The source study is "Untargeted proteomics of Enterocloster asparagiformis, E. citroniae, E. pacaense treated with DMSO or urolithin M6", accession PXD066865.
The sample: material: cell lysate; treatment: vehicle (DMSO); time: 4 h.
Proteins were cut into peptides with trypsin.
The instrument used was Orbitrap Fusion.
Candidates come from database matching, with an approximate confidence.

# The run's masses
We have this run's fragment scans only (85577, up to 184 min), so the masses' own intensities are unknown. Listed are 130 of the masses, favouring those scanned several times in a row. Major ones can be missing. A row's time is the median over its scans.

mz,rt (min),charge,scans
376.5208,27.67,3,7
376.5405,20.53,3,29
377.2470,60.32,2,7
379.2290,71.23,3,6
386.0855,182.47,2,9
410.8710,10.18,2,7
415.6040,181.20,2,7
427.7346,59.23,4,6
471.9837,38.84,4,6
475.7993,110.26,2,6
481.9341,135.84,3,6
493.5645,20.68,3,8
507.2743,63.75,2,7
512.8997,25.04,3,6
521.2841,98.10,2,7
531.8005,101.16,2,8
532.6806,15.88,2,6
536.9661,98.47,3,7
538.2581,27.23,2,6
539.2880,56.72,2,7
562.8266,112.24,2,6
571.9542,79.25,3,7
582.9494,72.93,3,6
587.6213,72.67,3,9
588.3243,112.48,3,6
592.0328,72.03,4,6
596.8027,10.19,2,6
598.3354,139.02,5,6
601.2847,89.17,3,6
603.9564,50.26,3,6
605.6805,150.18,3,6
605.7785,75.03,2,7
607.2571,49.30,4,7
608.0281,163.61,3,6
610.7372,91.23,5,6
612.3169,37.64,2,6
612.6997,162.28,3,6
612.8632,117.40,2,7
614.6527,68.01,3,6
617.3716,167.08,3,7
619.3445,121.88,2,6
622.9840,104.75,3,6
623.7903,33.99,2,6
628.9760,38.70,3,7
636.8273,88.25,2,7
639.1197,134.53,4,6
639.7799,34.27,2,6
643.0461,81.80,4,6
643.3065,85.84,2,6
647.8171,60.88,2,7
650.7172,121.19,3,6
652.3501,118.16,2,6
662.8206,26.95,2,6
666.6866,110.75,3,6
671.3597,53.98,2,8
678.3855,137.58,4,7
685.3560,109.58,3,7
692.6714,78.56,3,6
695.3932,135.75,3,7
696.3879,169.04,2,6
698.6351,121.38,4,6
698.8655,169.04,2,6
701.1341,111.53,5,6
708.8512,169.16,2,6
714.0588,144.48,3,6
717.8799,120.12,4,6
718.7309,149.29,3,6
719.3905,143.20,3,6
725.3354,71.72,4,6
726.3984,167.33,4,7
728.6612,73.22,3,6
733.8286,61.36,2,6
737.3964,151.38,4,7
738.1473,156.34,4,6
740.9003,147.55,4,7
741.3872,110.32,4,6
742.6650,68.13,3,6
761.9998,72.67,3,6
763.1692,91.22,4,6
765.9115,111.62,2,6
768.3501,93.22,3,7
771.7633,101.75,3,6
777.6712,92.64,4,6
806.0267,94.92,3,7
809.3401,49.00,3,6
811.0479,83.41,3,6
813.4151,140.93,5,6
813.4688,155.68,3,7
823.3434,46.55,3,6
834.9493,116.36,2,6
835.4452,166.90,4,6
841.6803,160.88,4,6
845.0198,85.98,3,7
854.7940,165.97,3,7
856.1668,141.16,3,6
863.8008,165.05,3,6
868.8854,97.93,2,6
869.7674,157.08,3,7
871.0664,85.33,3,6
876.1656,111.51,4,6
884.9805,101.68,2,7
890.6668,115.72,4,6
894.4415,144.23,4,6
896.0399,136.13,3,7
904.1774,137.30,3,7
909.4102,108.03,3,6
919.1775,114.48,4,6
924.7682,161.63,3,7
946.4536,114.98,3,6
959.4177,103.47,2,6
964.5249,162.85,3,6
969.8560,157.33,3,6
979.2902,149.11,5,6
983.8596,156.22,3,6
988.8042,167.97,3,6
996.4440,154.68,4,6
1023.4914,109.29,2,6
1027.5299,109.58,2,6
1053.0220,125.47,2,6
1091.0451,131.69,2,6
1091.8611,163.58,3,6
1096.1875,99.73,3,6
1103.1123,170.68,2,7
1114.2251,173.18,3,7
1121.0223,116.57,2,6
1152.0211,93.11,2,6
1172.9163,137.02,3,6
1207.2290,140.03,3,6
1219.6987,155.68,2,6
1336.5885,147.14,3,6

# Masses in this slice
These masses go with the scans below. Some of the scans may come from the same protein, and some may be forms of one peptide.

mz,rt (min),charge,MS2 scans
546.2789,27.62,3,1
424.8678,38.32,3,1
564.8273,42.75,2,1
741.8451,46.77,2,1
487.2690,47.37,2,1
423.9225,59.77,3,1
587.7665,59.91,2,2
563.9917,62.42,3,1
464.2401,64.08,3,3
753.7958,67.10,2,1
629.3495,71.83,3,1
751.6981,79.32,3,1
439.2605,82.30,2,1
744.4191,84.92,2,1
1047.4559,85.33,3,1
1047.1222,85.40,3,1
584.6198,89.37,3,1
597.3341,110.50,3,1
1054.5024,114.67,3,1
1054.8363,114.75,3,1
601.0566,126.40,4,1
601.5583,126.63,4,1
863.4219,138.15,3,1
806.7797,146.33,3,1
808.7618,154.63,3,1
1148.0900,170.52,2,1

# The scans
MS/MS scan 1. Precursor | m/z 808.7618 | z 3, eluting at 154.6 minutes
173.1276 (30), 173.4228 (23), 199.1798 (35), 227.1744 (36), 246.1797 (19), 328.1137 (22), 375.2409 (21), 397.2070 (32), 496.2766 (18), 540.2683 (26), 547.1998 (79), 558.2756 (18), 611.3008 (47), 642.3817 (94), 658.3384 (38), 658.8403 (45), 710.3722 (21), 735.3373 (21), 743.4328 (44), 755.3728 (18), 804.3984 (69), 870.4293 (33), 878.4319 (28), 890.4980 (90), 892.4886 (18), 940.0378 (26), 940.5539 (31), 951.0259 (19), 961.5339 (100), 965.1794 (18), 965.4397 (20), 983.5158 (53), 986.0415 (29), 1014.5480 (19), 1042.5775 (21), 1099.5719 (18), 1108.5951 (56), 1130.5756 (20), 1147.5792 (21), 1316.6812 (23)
Best match: KVFPAPDDIFNAFAFTPLADVK via the M+1 peak - 0.90
Fragment matches: 246.18 y2; 328.11 int PDD; 375.24 b3; 397.21 int PLAD; 496.28 int PLADV; 642.38 y6; 658.34 b12++; 658.84 b12++ isotope; 743.43 y7; 870.43 b8; 890.50 y8; 961.53 y9; 983.52 b9; 1108.60 y10; 1130.58 b10

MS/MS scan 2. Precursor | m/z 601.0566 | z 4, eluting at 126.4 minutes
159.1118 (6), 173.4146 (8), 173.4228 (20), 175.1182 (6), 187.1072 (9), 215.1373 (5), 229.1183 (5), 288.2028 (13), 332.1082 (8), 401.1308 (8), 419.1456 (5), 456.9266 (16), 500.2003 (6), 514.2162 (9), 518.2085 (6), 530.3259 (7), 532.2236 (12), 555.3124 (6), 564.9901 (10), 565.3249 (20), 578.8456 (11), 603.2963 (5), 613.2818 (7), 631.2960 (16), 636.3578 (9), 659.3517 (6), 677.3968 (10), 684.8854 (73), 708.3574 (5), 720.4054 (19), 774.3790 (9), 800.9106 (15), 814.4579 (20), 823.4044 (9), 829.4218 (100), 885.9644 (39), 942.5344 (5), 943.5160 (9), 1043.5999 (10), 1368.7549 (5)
Best match: VSDDTLIGC[+58.0055]APDITKHFIELR - 0.90
Fragment matches: 159.11 a2; 175.12 y1; 187.11 b2; 215.14 int TL; 229.12 int DI; 288.20 y2; 332.11 int DDT; 456.93 y11+++; 500.20 b5-H2O; 518.21 b5; 530.33 y4; 555.31 int PDITK; 578.85 y9++; 603.30 a6; 613.28 b6-H2O; 631.30 b6; 636.36 y10++; 677.40 y5; 684.89 y11++; 720.41 y12++; 800.91 y13++; 814.46 y6; 829.42 y14++; 885.96 y15++; 1043.60 y8; 1368.75 y11

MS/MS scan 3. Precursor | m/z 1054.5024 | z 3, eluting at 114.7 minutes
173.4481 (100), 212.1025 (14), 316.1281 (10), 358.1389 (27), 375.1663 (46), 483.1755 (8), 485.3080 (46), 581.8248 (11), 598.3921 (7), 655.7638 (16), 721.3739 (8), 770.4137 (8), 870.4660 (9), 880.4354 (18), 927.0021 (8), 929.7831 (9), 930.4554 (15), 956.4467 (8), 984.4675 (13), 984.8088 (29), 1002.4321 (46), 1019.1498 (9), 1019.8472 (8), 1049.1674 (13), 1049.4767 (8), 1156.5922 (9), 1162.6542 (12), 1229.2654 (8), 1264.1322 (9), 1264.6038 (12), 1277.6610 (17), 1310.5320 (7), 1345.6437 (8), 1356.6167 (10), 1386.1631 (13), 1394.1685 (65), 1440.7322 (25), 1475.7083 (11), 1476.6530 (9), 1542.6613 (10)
Best match: NPYPYSESDQEIAQVYDGDTYKLPGIAK - 0.90
Fragment matches: 212.10 b2; 358.14 b3-NH3; 375.17 b3; 485.31 y5; 581.82 y11++; 598.39 y6; 770.41 y14++; 929.78 y25+++; 1162.65 y11; 1264.13 y23++; 1277.66 y12; 1310.53 b11; 1345.64 y24++; 1394.17 y25++; 1440.73 y13; 1475.71 y26++; 1476.65 b13-H2O

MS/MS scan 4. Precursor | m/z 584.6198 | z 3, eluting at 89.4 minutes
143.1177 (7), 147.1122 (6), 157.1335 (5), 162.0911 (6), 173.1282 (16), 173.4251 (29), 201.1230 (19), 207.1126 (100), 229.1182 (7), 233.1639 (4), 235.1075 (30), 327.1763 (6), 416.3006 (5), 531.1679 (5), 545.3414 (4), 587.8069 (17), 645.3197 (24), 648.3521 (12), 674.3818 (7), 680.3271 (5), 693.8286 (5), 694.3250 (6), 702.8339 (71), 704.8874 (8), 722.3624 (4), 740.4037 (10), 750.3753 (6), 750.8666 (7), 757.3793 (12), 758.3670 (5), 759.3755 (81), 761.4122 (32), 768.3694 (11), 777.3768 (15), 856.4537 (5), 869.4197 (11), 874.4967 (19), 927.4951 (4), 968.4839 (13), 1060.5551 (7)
Best match: SFIDDNGEISEELRK - 0.99
Fragment matches: 147.11 y1; 173.13 int IS-CO; 201.12 int IS; 207.11 a2; 229.12 int ID; 235.11 b2; 416.30 y3; 545.34 y4; 587.81 y10++; 645.32 y11++; 674.38 y5; 693.83 y12-H2O++; 694.33 y12-NH3++; 702.83 y12++; 750.38 y13-H2O++; 750.87 y13-NH3++; 759.38 y13++; 761.41 y6; 874.50 y7; 1060.56 y9

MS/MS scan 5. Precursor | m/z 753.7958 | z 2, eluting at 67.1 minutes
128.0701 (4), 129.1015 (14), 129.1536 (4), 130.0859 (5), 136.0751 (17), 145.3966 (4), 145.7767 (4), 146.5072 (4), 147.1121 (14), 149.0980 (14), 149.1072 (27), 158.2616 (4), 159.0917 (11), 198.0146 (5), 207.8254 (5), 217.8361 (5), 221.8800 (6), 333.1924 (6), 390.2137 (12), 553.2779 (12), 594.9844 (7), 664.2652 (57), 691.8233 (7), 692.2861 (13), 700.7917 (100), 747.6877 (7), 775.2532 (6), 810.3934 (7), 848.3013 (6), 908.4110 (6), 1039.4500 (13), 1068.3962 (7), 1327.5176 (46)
Best match: [Acetyl]-M[Oxidation]YDNDQEYGWK - 0.99
Fragment matches: 129.10 y1-H2O; 130.09 y1-NH3; 136.08 Imm-Y; 147.11 y1; 159.09 Imm-W; 333.19 y2; 390.21 y3; 553.28 y4; 1039.45 y8

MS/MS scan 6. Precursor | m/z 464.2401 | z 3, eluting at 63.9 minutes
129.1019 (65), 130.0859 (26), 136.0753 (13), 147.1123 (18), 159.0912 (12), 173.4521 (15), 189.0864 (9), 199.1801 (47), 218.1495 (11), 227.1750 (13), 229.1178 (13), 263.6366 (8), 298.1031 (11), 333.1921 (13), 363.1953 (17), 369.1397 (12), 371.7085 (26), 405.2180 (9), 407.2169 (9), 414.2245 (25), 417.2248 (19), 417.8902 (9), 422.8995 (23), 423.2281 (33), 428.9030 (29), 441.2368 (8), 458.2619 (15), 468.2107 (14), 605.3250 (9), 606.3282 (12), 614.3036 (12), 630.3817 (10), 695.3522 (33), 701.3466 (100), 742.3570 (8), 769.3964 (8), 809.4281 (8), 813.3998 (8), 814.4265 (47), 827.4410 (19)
Best match: unidentified

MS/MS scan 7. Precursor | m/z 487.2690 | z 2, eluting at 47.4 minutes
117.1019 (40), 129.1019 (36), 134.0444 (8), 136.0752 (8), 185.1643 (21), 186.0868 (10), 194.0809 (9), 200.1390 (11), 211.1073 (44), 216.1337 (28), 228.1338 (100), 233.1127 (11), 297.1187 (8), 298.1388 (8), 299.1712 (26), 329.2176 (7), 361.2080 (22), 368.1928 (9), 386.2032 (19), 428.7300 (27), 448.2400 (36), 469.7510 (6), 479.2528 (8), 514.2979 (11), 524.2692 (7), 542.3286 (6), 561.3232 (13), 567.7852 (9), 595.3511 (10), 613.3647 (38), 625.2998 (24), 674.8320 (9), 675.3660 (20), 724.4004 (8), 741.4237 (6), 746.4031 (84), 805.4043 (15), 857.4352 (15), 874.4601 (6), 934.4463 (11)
Best match: VQANLSKVD - 0.99
Fragment matches: 134.04 y1; 186.09 int AN; 200.14 a2; 211.11 b2-NH3; 216.13 int SK; 228.13 b2; 233.11 y2; 299.17 b3; 329.22 int LSK; 361.21 y3; 386.20 int ANLS; 428.73 y8-H2O++; 448.24 y4; 561.32 y5; 675.37 y6; 724.40 b7-NH3; 741.42 b7; 746.40 y7; 857.44 y8-NH3; 874.46 y8

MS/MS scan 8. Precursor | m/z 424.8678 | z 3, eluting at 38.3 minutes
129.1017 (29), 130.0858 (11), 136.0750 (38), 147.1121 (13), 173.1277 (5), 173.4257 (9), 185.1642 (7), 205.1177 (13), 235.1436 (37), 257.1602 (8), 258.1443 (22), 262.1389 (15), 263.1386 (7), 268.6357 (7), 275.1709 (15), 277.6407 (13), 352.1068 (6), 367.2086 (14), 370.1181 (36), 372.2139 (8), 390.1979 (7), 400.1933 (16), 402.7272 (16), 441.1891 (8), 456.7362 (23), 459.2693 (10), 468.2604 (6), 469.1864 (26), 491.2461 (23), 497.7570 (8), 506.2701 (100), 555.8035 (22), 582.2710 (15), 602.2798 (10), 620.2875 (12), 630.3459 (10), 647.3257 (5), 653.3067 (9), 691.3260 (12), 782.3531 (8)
Best match: C[+58.0055]AHVIAETDQK - 0.90
Fragment matches: 129.10 y1-H2O; 130.09 y1-NH3; 147.11 y1; 257.16 y2-H2O; 258.14 y2-NH3; 275.17 y2; 352.11 b3-H2O; 370.12 b3; 390.20 y3; 441.19 a4; 469.19 b4; 491.25 y4; 582.27 b5; 602.28 y5-H2O; 620.29 y5; 653.31 b6; 691.33 y6; 782.35 b7

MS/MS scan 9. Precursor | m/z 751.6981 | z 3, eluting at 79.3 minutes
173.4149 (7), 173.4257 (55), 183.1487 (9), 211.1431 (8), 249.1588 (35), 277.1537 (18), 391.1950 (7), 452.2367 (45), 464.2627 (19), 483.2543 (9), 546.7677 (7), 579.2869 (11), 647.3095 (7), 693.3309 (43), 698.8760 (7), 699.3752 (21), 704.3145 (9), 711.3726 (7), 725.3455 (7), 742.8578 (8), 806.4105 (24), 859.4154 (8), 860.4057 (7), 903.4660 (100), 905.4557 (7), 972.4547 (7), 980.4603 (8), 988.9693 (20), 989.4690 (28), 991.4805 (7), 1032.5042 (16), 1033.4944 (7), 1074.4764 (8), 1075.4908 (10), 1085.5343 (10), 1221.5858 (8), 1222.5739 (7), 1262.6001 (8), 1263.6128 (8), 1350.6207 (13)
Best match: YLNQQSKETEEPLNDAFAR - 0.99
Fragment matches: 183.15 int PL-CO; 211.14 int PL; 249.16 a2; 277.15 b2; 391.20 b3; 452.24 y8++; 464.26 y4; 546.77 b9++; 579.29 y5; 647.31 b5; 693.33 y6; 806.41 y7; 859.42 y15-NH3++; 903.47 y8; 980.46 y17-NH3++; 988.97 y17++; 989.47 y17++ isotope; 991.48 b8; 1032.50 y9; 1075.49 b9-NH3; 1221.59 b10; 1262.60 y11; 1263.61 y11 isotope; 1350.62 b11

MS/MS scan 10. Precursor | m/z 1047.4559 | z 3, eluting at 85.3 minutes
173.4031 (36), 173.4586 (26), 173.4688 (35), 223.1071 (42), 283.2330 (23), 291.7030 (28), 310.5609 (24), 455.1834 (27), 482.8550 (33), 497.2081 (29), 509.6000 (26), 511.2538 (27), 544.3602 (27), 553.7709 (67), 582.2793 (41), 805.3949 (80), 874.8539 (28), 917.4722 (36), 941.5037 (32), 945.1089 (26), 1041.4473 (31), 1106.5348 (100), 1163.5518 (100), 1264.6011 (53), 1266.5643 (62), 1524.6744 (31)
Best match: SYDNQGYDDRQYNGAQTGPGFSGGQGPFR via the M+1 peak - 0.60
Fragment matches: 223.11 a2; 553.77 y11++; 582.28 y12++; 805.39 y8; 1041.45 prec-NH3+++; 1106.53 y11; 1163.55 y12; 1264.60 y13; 1266.56 y24++

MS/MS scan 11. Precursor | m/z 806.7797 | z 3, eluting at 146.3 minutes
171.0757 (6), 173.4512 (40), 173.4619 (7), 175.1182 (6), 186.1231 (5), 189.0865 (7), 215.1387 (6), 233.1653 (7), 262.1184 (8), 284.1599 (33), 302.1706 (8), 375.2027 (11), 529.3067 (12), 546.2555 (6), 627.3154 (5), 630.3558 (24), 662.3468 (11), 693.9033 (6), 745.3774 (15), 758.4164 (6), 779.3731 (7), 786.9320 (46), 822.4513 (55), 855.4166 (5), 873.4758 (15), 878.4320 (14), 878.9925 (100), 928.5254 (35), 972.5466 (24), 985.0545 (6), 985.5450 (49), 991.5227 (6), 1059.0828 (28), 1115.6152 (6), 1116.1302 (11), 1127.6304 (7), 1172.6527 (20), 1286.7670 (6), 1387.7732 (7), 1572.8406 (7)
Best match: STLFNVLAGETISIVKDTPGVTR - 0.99
Fragment matches: 171.08 b2-H2O; 175.12 y1; 189.09 b2; 215.14 int TL; 262.12 int FN; 284.16 b3-H2O; 302.17 b3; 375.20 int LFN; 529.31 y5; 546.26 b5-NH3; 630.36 y6; 662.35 b6; 693.90 y13++; 745.38 y7; 758.42 y14++; 786.93 y15++; 822.45 y16++; 873.48 y8; 878.99 y17++; 928.53 y18++; 972.55 y9; 985.55 y19++; 1059.08 y20++; 1115.62 y21++; 1172.65 y11; 1572.84 y15

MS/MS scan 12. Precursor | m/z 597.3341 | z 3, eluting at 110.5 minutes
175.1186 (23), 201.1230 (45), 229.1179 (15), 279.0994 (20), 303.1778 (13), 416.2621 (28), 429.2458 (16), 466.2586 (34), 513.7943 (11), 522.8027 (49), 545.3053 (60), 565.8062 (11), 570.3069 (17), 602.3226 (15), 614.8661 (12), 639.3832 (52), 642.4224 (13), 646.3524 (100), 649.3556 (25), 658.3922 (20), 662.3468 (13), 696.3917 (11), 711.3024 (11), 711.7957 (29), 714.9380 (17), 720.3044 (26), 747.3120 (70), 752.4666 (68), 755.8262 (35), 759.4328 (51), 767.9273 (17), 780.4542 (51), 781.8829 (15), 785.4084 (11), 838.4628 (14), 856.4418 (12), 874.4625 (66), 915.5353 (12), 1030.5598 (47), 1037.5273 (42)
Best match: KTQAPLLYDLTELQR via the M+1 peak - 0.99
Fragment matches: 175.12 y1; 201.12 int DL-CO; 229.12 int DL; 279.10 int YD; 303.18 y2; 416.26 y3; 429.25 b4; 545.31 y4; 602.32 int PLLYD; 639.38 b6; 646.35 y5; 752.47 b7; 759.43 y6; 874.46 y7; 915.54 b8; 1030.56 b9; 1037.53 y8

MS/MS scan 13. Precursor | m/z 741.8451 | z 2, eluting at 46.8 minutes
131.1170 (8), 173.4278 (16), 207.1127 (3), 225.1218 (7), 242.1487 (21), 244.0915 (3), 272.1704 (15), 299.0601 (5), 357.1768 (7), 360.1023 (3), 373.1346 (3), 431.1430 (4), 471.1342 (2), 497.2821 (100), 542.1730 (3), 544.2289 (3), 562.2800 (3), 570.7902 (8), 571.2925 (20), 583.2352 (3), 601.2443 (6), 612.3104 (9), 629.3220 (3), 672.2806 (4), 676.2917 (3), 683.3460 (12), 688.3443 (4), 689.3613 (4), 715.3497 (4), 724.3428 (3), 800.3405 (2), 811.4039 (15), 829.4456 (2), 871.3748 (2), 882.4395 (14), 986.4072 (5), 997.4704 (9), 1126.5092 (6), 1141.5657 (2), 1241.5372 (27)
Best match: LQDEDAQADPGAPR - 0.99
Fragment matches: 225.12 b2-NH3; 242.15 b2; 244.09 int QD; 272.17 y2; 357.18 b3; 360.10 int DED; 373.13 int QDE; 431.14 int DEDA; 497.28 y5; 583.24 b5-H2O; 601.24 b5; 612.31 y6; 672.28 b6; 676.29 y13-H2O++; 683.35 y7; 800.34 b7; 811.40 y8; 871.37 b8; 882.44 y9; 986.41 b9; 997.47 y10; 1126.51 y11; 1241.54 y12

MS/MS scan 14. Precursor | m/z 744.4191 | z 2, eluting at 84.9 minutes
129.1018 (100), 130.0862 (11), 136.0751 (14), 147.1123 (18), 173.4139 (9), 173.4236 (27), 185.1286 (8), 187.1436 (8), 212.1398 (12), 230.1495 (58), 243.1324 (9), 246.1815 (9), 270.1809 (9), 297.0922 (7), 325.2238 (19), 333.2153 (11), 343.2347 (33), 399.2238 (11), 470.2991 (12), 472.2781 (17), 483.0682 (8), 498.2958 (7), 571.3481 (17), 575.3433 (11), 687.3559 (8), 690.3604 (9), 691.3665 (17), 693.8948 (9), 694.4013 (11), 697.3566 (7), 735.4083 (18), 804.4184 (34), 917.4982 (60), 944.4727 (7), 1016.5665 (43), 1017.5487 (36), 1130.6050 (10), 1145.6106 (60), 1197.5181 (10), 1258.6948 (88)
Best match: TKLEVLNDELSVK - 0.99
Fragment matches: 129.10 y1-H2O; 130.09 y1-NH3; 147.11 y1; 212.14 b2-H2O; 230.15 b2; 246.18 y2; 325.22 b3-H2O; 333.22 y3; 343.23 b3; 470.30 int KLEV; 472.28 b4; 571.35 b5; 575.34 y5; 690.36 y6; 693.89 y12++; 694.40 y12++ isotope; 735.41 prec-H2O++; 804.42 y7; 917.50 y8; 1016.57 y9; 1145.61 y10; 1258.69 y11

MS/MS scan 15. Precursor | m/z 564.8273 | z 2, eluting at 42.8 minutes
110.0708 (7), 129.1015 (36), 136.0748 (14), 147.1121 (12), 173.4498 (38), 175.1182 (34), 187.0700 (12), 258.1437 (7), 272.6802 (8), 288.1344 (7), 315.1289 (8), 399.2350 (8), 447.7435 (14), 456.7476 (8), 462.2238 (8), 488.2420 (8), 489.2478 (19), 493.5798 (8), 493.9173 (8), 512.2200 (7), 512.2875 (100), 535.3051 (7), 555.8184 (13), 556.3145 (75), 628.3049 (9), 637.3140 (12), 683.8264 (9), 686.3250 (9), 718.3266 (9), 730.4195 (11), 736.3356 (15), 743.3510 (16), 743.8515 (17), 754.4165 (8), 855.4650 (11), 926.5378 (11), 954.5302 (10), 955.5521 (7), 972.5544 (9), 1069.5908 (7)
Best match: RIEAQGVTVR - 0.70
Fragment matches: 175.12 y1; 258.14 int GVT; 399.24 b3; 555.82 prec-H2O++; 556.31 prec-NH3++; 730.42 y7; 754.42 b7; 855.47 b8; 926.54 a9; 954.53 b9; 972.55 y9

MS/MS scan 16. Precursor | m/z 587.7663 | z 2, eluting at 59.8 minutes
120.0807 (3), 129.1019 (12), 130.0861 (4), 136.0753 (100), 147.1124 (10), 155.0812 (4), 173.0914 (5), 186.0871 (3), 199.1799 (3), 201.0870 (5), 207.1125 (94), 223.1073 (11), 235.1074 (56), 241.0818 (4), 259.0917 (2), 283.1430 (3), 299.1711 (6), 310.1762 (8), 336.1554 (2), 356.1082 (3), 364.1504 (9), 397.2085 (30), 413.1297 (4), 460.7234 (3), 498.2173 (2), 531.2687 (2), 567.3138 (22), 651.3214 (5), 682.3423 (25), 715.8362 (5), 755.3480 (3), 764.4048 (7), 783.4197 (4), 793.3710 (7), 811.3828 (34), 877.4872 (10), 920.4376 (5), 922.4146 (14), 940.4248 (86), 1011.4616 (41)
Best match: YAEEFKAC[+58.0055]R - 0.30
Fragment matches: 120.08 Imm-F; 136.08 Imm-Y; 173.09 int AE-CO; 201.09 int AE; 207.11 a2; 235.11 b2; 241.08 int EE-H2O; 259.09 int EE; 336.16 a3; 364.15 b3; 682.34 y5; 793.37 y6-H2O; 811.38 y6; 922.41 y7-H2O; 940.42 y7; 1011.46 y8

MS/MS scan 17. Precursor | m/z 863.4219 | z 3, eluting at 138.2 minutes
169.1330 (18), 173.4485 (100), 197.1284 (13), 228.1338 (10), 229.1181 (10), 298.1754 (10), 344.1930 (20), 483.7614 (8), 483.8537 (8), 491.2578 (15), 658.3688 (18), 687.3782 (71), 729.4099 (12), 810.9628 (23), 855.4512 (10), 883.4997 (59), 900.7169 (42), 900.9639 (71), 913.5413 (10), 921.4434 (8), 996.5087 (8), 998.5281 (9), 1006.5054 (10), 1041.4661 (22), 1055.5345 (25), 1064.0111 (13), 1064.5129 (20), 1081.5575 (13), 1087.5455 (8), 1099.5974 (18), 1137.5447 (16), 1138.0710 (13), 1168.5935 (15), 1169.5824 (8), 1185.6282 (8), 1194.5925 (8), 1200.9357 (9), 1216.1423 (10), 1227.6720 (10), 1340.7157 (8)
Best match: FGNDVYEFYNLGIGDPVPVSAASR via the M+1 peak - 0.60
Fragment matches: 228.13 int GIG; 344.19 y7++; 491.26 y5; 687.38 y7; 883.50 y9; 998.53 y10

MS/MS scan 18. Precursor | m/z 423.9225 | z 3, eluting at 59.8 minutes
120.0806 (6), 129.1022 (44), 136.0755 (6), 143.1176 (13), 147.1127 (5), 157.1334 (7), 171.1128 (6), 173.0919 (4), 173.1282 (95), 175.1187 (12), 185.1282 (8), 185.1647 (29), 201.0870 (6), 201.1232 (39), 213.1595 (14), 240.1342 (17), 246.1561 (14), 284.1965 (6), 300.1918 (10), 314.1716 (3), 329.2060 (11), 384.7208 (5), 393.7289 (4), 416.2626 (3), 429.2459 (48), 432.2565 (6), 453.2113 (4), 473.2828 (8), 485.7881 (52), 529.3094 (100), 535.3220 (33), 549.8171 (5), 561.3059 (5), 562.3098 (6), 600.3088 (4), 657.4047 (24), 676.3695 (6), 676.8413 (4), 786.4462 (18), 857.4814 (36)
Best match: SLVIAEKPSVAR - 0.99
Fragment matches: 143.12 int VA-CO; 157.13 int IA-CO; 171.11 int VA; 173.09 int AE-CO; 173.13 a2; 175.12 y1; 185.13 int IA; 185.16 int LV-CO; 201.09 int AE; 201.12 b2; 213.16 int LV; 246.16 y2; 284.20 int VIA; 300.19 b3; 314.17 int IAE; 329.21 y6++; 384.72 y7-H2O++; 393.73 y7++; 429.25 y8++; 432.26 y4; 485.79 y9++; 529.31 y5; 535.32 y10++; 657.40 y6; 786.45 y7; 857.48 y8

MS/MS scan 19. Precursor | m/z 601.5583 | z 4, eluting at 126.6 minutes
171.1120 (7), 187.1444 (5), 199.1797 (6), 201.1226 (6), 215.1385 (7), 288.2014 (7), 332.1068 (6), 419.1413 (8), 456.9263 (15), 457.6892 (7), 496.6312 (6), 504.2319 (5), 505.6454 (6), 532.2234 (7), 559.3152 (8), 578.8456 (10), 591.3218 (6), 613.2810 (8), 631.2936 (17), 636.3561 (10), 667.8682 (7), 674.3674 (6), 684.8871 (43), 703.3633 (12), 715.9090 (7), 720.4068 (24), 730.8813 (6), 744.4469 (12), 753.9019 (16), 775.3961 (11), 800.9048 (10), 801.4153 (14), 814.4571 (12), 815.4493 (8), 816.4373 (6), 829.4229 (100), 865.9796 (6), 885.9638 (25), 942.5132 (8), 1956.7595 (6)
Best match: VSDDTLIGC[+58.0055]APDITKHFIELR via the M+2 peak - 0.90
Fragment matches: 171.11 int IG; 187.14 int TL-CO; 215.14 int TL; 288.20 y2; 332.11 int DDT; 419.14 int SDDT; 456.93 y11+++; 578.85 y9++; 613.28 b6-H2O; 631.29 b6; 636.36 y10++; 684.89 y11++; 720.41 y12++; 800.90 y13++; 814.46 y6; 829.42 y14++; 885.96 y15++; 942.51 y16++

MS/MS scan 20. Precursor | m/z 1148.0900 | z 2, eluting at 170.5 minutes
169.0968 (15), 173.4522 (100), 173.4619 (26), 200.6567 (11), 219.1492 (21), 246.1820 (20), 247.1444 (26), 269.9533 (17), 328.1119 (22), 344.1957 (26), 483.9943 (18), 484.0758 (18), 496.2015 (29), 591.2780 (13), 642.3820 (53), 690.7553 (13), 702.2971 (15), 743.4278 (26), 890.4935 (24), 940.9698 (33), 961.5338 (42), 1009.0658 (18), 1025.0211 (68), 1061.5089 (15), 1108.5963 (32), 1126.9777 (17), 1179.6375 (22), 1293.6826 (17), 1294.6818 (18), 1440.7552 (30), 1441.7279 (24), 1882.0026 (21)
Best match: VFPAPDDIFNAFAFTPLADVK - 0.99
Fragment matches: 169.10 int PA; 219.15 a2; 246.18 y2; 247.14 b2; 328.11 int PDD; 344.20 b3; 496.20 int PAPDD; 642.38 y6; 743.43 y7; 890.49 y8; 940.97 y17++; 961.53 y9; 1025.02 y19++; 1108.60 y10; 1179.64 y11; 1293.68 y12; 1294.68 y12 isotope; 1440.76 y13

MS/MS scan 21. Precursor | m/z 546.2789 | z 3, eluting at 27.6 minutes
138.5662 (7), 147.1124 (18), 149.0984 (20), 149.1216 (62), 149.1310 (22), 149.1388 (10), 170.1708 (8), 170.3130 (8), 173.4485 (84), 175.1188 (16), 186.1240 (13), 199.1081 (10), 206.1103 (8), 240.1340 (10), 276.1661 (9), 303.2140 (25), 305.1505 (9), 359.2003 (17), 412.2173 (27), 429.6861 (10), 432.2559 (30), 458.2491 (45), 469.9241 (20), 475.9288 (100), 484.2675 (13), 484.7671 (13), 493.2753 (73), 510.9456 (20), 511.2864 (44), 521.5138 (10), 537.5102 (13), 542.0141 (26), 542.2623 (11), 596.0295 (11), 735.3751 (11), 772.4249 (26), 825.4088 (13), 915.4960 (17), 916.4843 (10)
Best match: no confident match

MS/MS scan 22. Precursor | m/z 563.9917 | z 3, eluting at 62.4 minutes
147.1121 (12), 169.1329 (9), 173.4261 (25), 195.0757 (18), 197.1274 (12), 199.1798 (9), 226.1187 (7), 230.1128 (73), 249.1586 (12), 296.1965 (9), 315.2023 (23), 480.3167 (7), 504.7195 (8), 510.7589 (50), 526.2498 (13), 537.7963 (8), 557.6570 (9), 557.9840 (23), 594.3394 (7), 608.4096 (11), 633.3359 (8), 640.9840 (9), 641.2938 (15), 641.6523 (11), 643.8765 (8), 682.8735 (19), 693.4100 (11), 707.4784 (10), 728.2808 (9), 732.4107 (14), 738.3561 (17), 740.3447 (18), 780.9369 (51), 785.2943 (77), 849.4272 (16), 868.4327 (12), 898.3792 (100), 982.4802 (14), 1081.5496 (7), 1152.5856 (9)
Best match: KPVVLAVNKVDSYEK via the M+1 peak - 0.99
Fragment matches: 147.11 y1; 296.20 b6-NH3++; 480.32 int PVVLA; 526.25 y4; 557.66 prec-H2O+++; 557.98 prec-NH3+++; 608.41 b6; 633.34 y11++; 682.87 y12++; 707.48 b7; 732.41 y13++; 740.34 y6; 780.94 y14++; 868.43 y7; 982.48 y8; 1081.55 y9; 1152.59 y10

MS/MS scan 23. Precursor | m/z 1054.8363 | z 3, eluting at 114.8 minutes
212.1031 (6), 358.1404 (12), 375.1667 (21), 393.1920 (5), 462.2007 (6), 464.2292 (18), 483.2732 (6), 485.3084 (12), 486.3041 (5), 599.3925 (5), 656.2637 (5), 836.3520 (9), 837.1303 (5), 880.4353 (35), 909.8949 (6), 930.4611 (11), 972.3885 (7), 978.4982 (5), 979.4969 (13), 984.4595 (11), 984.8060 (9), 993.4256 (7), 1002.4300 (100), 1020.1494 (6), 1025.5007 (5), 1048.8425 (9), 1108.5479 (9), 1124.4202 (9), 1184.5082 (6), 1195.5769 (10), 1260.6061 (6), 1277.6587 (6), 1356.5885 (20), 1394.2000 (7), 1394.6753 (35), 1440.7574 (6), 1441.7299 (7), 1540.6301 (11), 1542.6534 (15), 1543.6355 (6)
Best match: NPYPYSESDQEIAQVYDGDTYKLPGIAK via the M+1 peak - 0.55
Fragment matches: 212.10 b2; 358.14 b3-NH3; 375.17 b3; 485.31 y5

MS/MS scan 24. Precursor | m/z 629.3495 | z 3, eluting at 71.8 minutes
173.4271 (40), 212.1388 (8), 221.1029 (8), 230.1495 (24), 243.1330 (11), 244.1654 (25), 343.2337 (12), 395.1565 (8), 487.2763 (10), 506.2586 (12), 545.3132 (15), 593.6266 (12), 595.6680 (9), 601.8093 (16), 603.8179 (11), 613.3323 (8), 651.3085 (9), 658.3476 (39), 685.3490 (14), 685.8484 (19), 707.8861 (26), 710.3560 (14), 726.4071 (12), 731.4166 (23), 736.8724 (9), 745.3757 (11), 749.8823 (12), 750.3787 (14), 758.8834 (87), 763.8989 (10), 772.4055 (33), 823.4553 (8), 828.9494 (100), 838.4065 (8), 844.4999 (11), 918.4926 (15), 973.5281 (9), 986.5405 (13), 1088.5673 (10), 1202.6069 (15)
Relative to scan 14, the neutral mass is about 398.20 Da heavier. Shared peaks include scan 14's b2 and b3. Moved by the same mass: scan 14's y1 to 545.31 (y4 here), y3 to 731.42 (y6 here), y6 to 1088.57 (y9 here), y7 to 1202.61 (y10 here).
Best match: TKLEVLNDELSVKNQR - 0.99
Fragment matches: 212.14 b2-H2O; 230.15 b2; 243.13 int LE; 343.23 b3; 487.28 y8++; 545.31 y4; 595.67 y15+++; 601.81 y10++; 658.35 y11++; 707.89 y12++; 726.41 b13-H2O++; 731.42 y6; 763.90 y13-NH3++; 772.41 y13++; 828.95 y14++; 844.50 y7; 1088.57 y9; 1202.61 y10

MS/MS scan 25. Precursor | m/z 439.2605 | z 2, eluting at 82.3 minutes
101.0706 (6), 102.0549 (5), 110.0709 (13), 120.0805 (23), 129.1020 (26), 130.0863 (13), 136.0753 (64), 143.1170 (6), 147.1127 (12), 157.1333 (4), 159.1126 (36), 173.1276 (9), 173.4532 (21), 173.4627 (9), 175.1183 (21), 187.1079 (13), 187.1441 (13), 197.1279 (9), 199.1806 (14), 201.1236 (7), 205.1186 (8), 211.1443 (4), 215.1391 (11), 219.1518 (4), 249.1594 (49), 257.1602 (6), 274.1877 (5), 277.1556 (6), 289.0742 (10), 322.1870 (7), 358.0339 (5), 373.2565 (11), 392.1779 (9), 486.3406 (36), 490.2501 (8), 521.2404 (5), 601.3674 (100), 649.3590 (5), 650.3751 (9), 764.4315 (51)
Best match: IYDLVVR - 0.99
Fragment matches: 136.08 Imm-Y; 175.12 y1; 249.16 a2; 257.16 y2-NH3; 274.19 y2; 277.16 b2; 373.26 y3; 392.18 b3; 486.34 y4; 601.37 y5; 764.43 y6

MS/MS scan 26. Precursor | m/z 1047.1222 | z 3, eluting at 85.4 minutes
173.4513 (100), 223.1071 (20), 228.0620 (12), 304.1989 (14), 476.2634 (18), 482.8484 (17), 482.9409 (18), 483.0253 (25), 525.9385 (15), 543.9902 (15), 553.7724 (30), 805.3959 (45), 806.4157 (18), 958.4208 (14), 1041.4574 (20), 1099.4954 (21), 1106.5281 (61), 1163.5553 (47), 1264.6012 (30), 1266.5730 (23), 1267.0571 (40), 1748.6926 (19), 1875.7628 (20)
Best match: SYDNQGYDDRQYNGAQTGPGFSGGQGPFR - 0.60
Fragment matches: 223.11 a2; 476.26 y4; 553.77 y11++; 805.40 y8; 1041.46 prec-NH3+++; 1106.53 y11; 1163.56 y12; 1264.60 y13; 1266.57 y24++; 1875.76 b16

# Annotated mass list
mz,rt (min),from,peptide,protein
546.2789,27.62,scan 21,unknown,-
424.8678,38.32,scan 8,C[+58.0055]AHVIAETDQK,a variant or close relative of GTP pyrophosphokinase family protein (A0ABV1DEQ8)
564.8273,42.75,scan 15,RIEAQGVTVR (uncertain),"GTP pyrophosphokinase family protein (A0ABV1DEQ8), if the peptide is right"
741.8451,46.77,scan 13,LQDEDAQADPGAPR,DUF3825 domain-containing protein (C0D522)
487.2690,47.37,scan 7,VQANLSKVD,hprK
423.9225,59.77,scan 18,SLVIAEKPSVAR,topB
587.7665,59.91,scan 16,YAEEFKAC[+58.0055]R (only a guess),"DUF3825 domain-containing protein (C0D522), if the peptide is right"
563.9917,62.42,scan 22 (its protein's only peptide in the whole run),KPVVLAVNKVDSYEK via the M+1 peak,der (rests on one peptide)
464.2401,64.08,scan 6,unknown,-
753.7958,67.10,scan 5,[Acetyl]-M[Oxidation]YDNDQEYGWK,Trypsin-like peptidase domain-containing protein (A0ABV1DCG6)
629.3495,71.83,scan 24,TKLEVLNDELSVKNQR,GTP pyrophosphokinase family protein (A0ABV1DEQ8)
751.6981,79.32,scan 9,YLNQQSKETEEPLNDAFAR,topB
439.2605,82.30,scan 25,IYDLVVR,topB
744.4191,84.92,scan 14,TKLEVLNDELSVK,GTP pyrophosphokinase family protein (A0ABV1DEQ8)
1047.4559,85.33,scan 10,SYDNQGYDDRQYNGAQTGPGFSGGQGPFR via the M+1 peak (uncertain),"Trypsin-like peptidase domain-containing protein (A0ABV1DCG6), if the peptide is right"
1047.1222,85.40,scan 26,SYDNQGYDDRQYNGAQTGPGFSGGQGPFR (uncertain),"Trypsin-like peptidase domain-containing protein (A0ABV1DCG6), if the peptide is right"
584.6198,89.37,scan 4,SFIDDNGEISEELRK,GTP pyrophosphokinase family protein (A0ABV1DEQ8)
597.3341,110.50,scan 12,KTQAPLLYDLTELQR via the M+1 peak,topB
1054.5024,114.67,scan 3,NPYPYSESDQEIAQVYDGDTYKLPGIAK,DUF3825 domain-containing protein (C0D522)
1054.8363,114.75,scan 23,NPYPYSESDQEIAQVYDGDTYKLPGIAK via the M+1 peak (uncertain),"DUF3825 domain-containing protein (C0D522), if the peptide is right"
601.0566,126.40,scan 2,VSDDTLIGC[+58.0055]APDITKHFIELR,hprK
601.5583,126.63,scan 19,VSDDTLIGC[+58.0055]APDITKHFIELR via the M+2 peak,hprK
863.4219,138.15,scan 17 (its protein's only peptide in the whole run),FGNDVYEFYNLGIGDPVPVSAASR via the M+1 peak (uncertain),"der, if the peptide is right (rests on one peptide)"
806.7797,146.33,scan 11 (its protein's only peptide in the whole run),STLFNVLAGETISIVKDTPGVTR,der (rests on one peptide)
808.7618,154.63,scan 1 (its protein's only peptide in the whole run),KVFPAPDDIFNAFAFTPLADVK via the M+1 peak,ung (rests on one peptide)
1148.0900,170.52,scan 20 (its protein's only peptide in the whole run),VFPAPDDIFNAFAFTPLADVK,ung (rests on one peptide)

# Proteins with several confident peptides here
- Scans 1 and 20: 2 peptides of Uracil-DNA glycosylase (ung, A0ABV2FSI2, Enterocloster citroniae). These scans cover residues 48-69 of its 236 residues.
- Scans 2, 7 and 19: 2 peptides of HPr kinase/phosphorylase (hprK, C0D2T9, [Clostridium] asparagiforme). These scans cover residues 185-205 and 300-308 of its 308 residues.
- Scans 3 and 13: 2 peptides of DUF3825 domain-containing protein (CLOSTASPAR_04368, C0D522, [Clostridium] asparagiforme). These scans cover residues 285-298 and 347-374 of its 546 residues. Scans 16 and 23 may belong here too.
- Scans 4, 8, 14 and 24: 4 peptides of GTP pyrophosphokinase family protein (WMQ36_28170, A0ABV1DEQ8, Enterocloster hominis) or of its close relatives. Scan 15 may belong here too.
- Scans 9, 12, 18 and 25: 4 peptides of DNA topoisomerase 3 (topB, C0CWN5, [Clostridium] asparagiforme). These scans cover residues 3-14, 271-285, 391-397 and 708-726 of its 735 residues.
- Scans 11 and 22: 2 peptides of GTPase Der (der, C0D0Q8, [Clostridium] asparagiforme). These scans cover residues 17-39 and 113-127 of its 441 residues. Scan 17 may belong here too.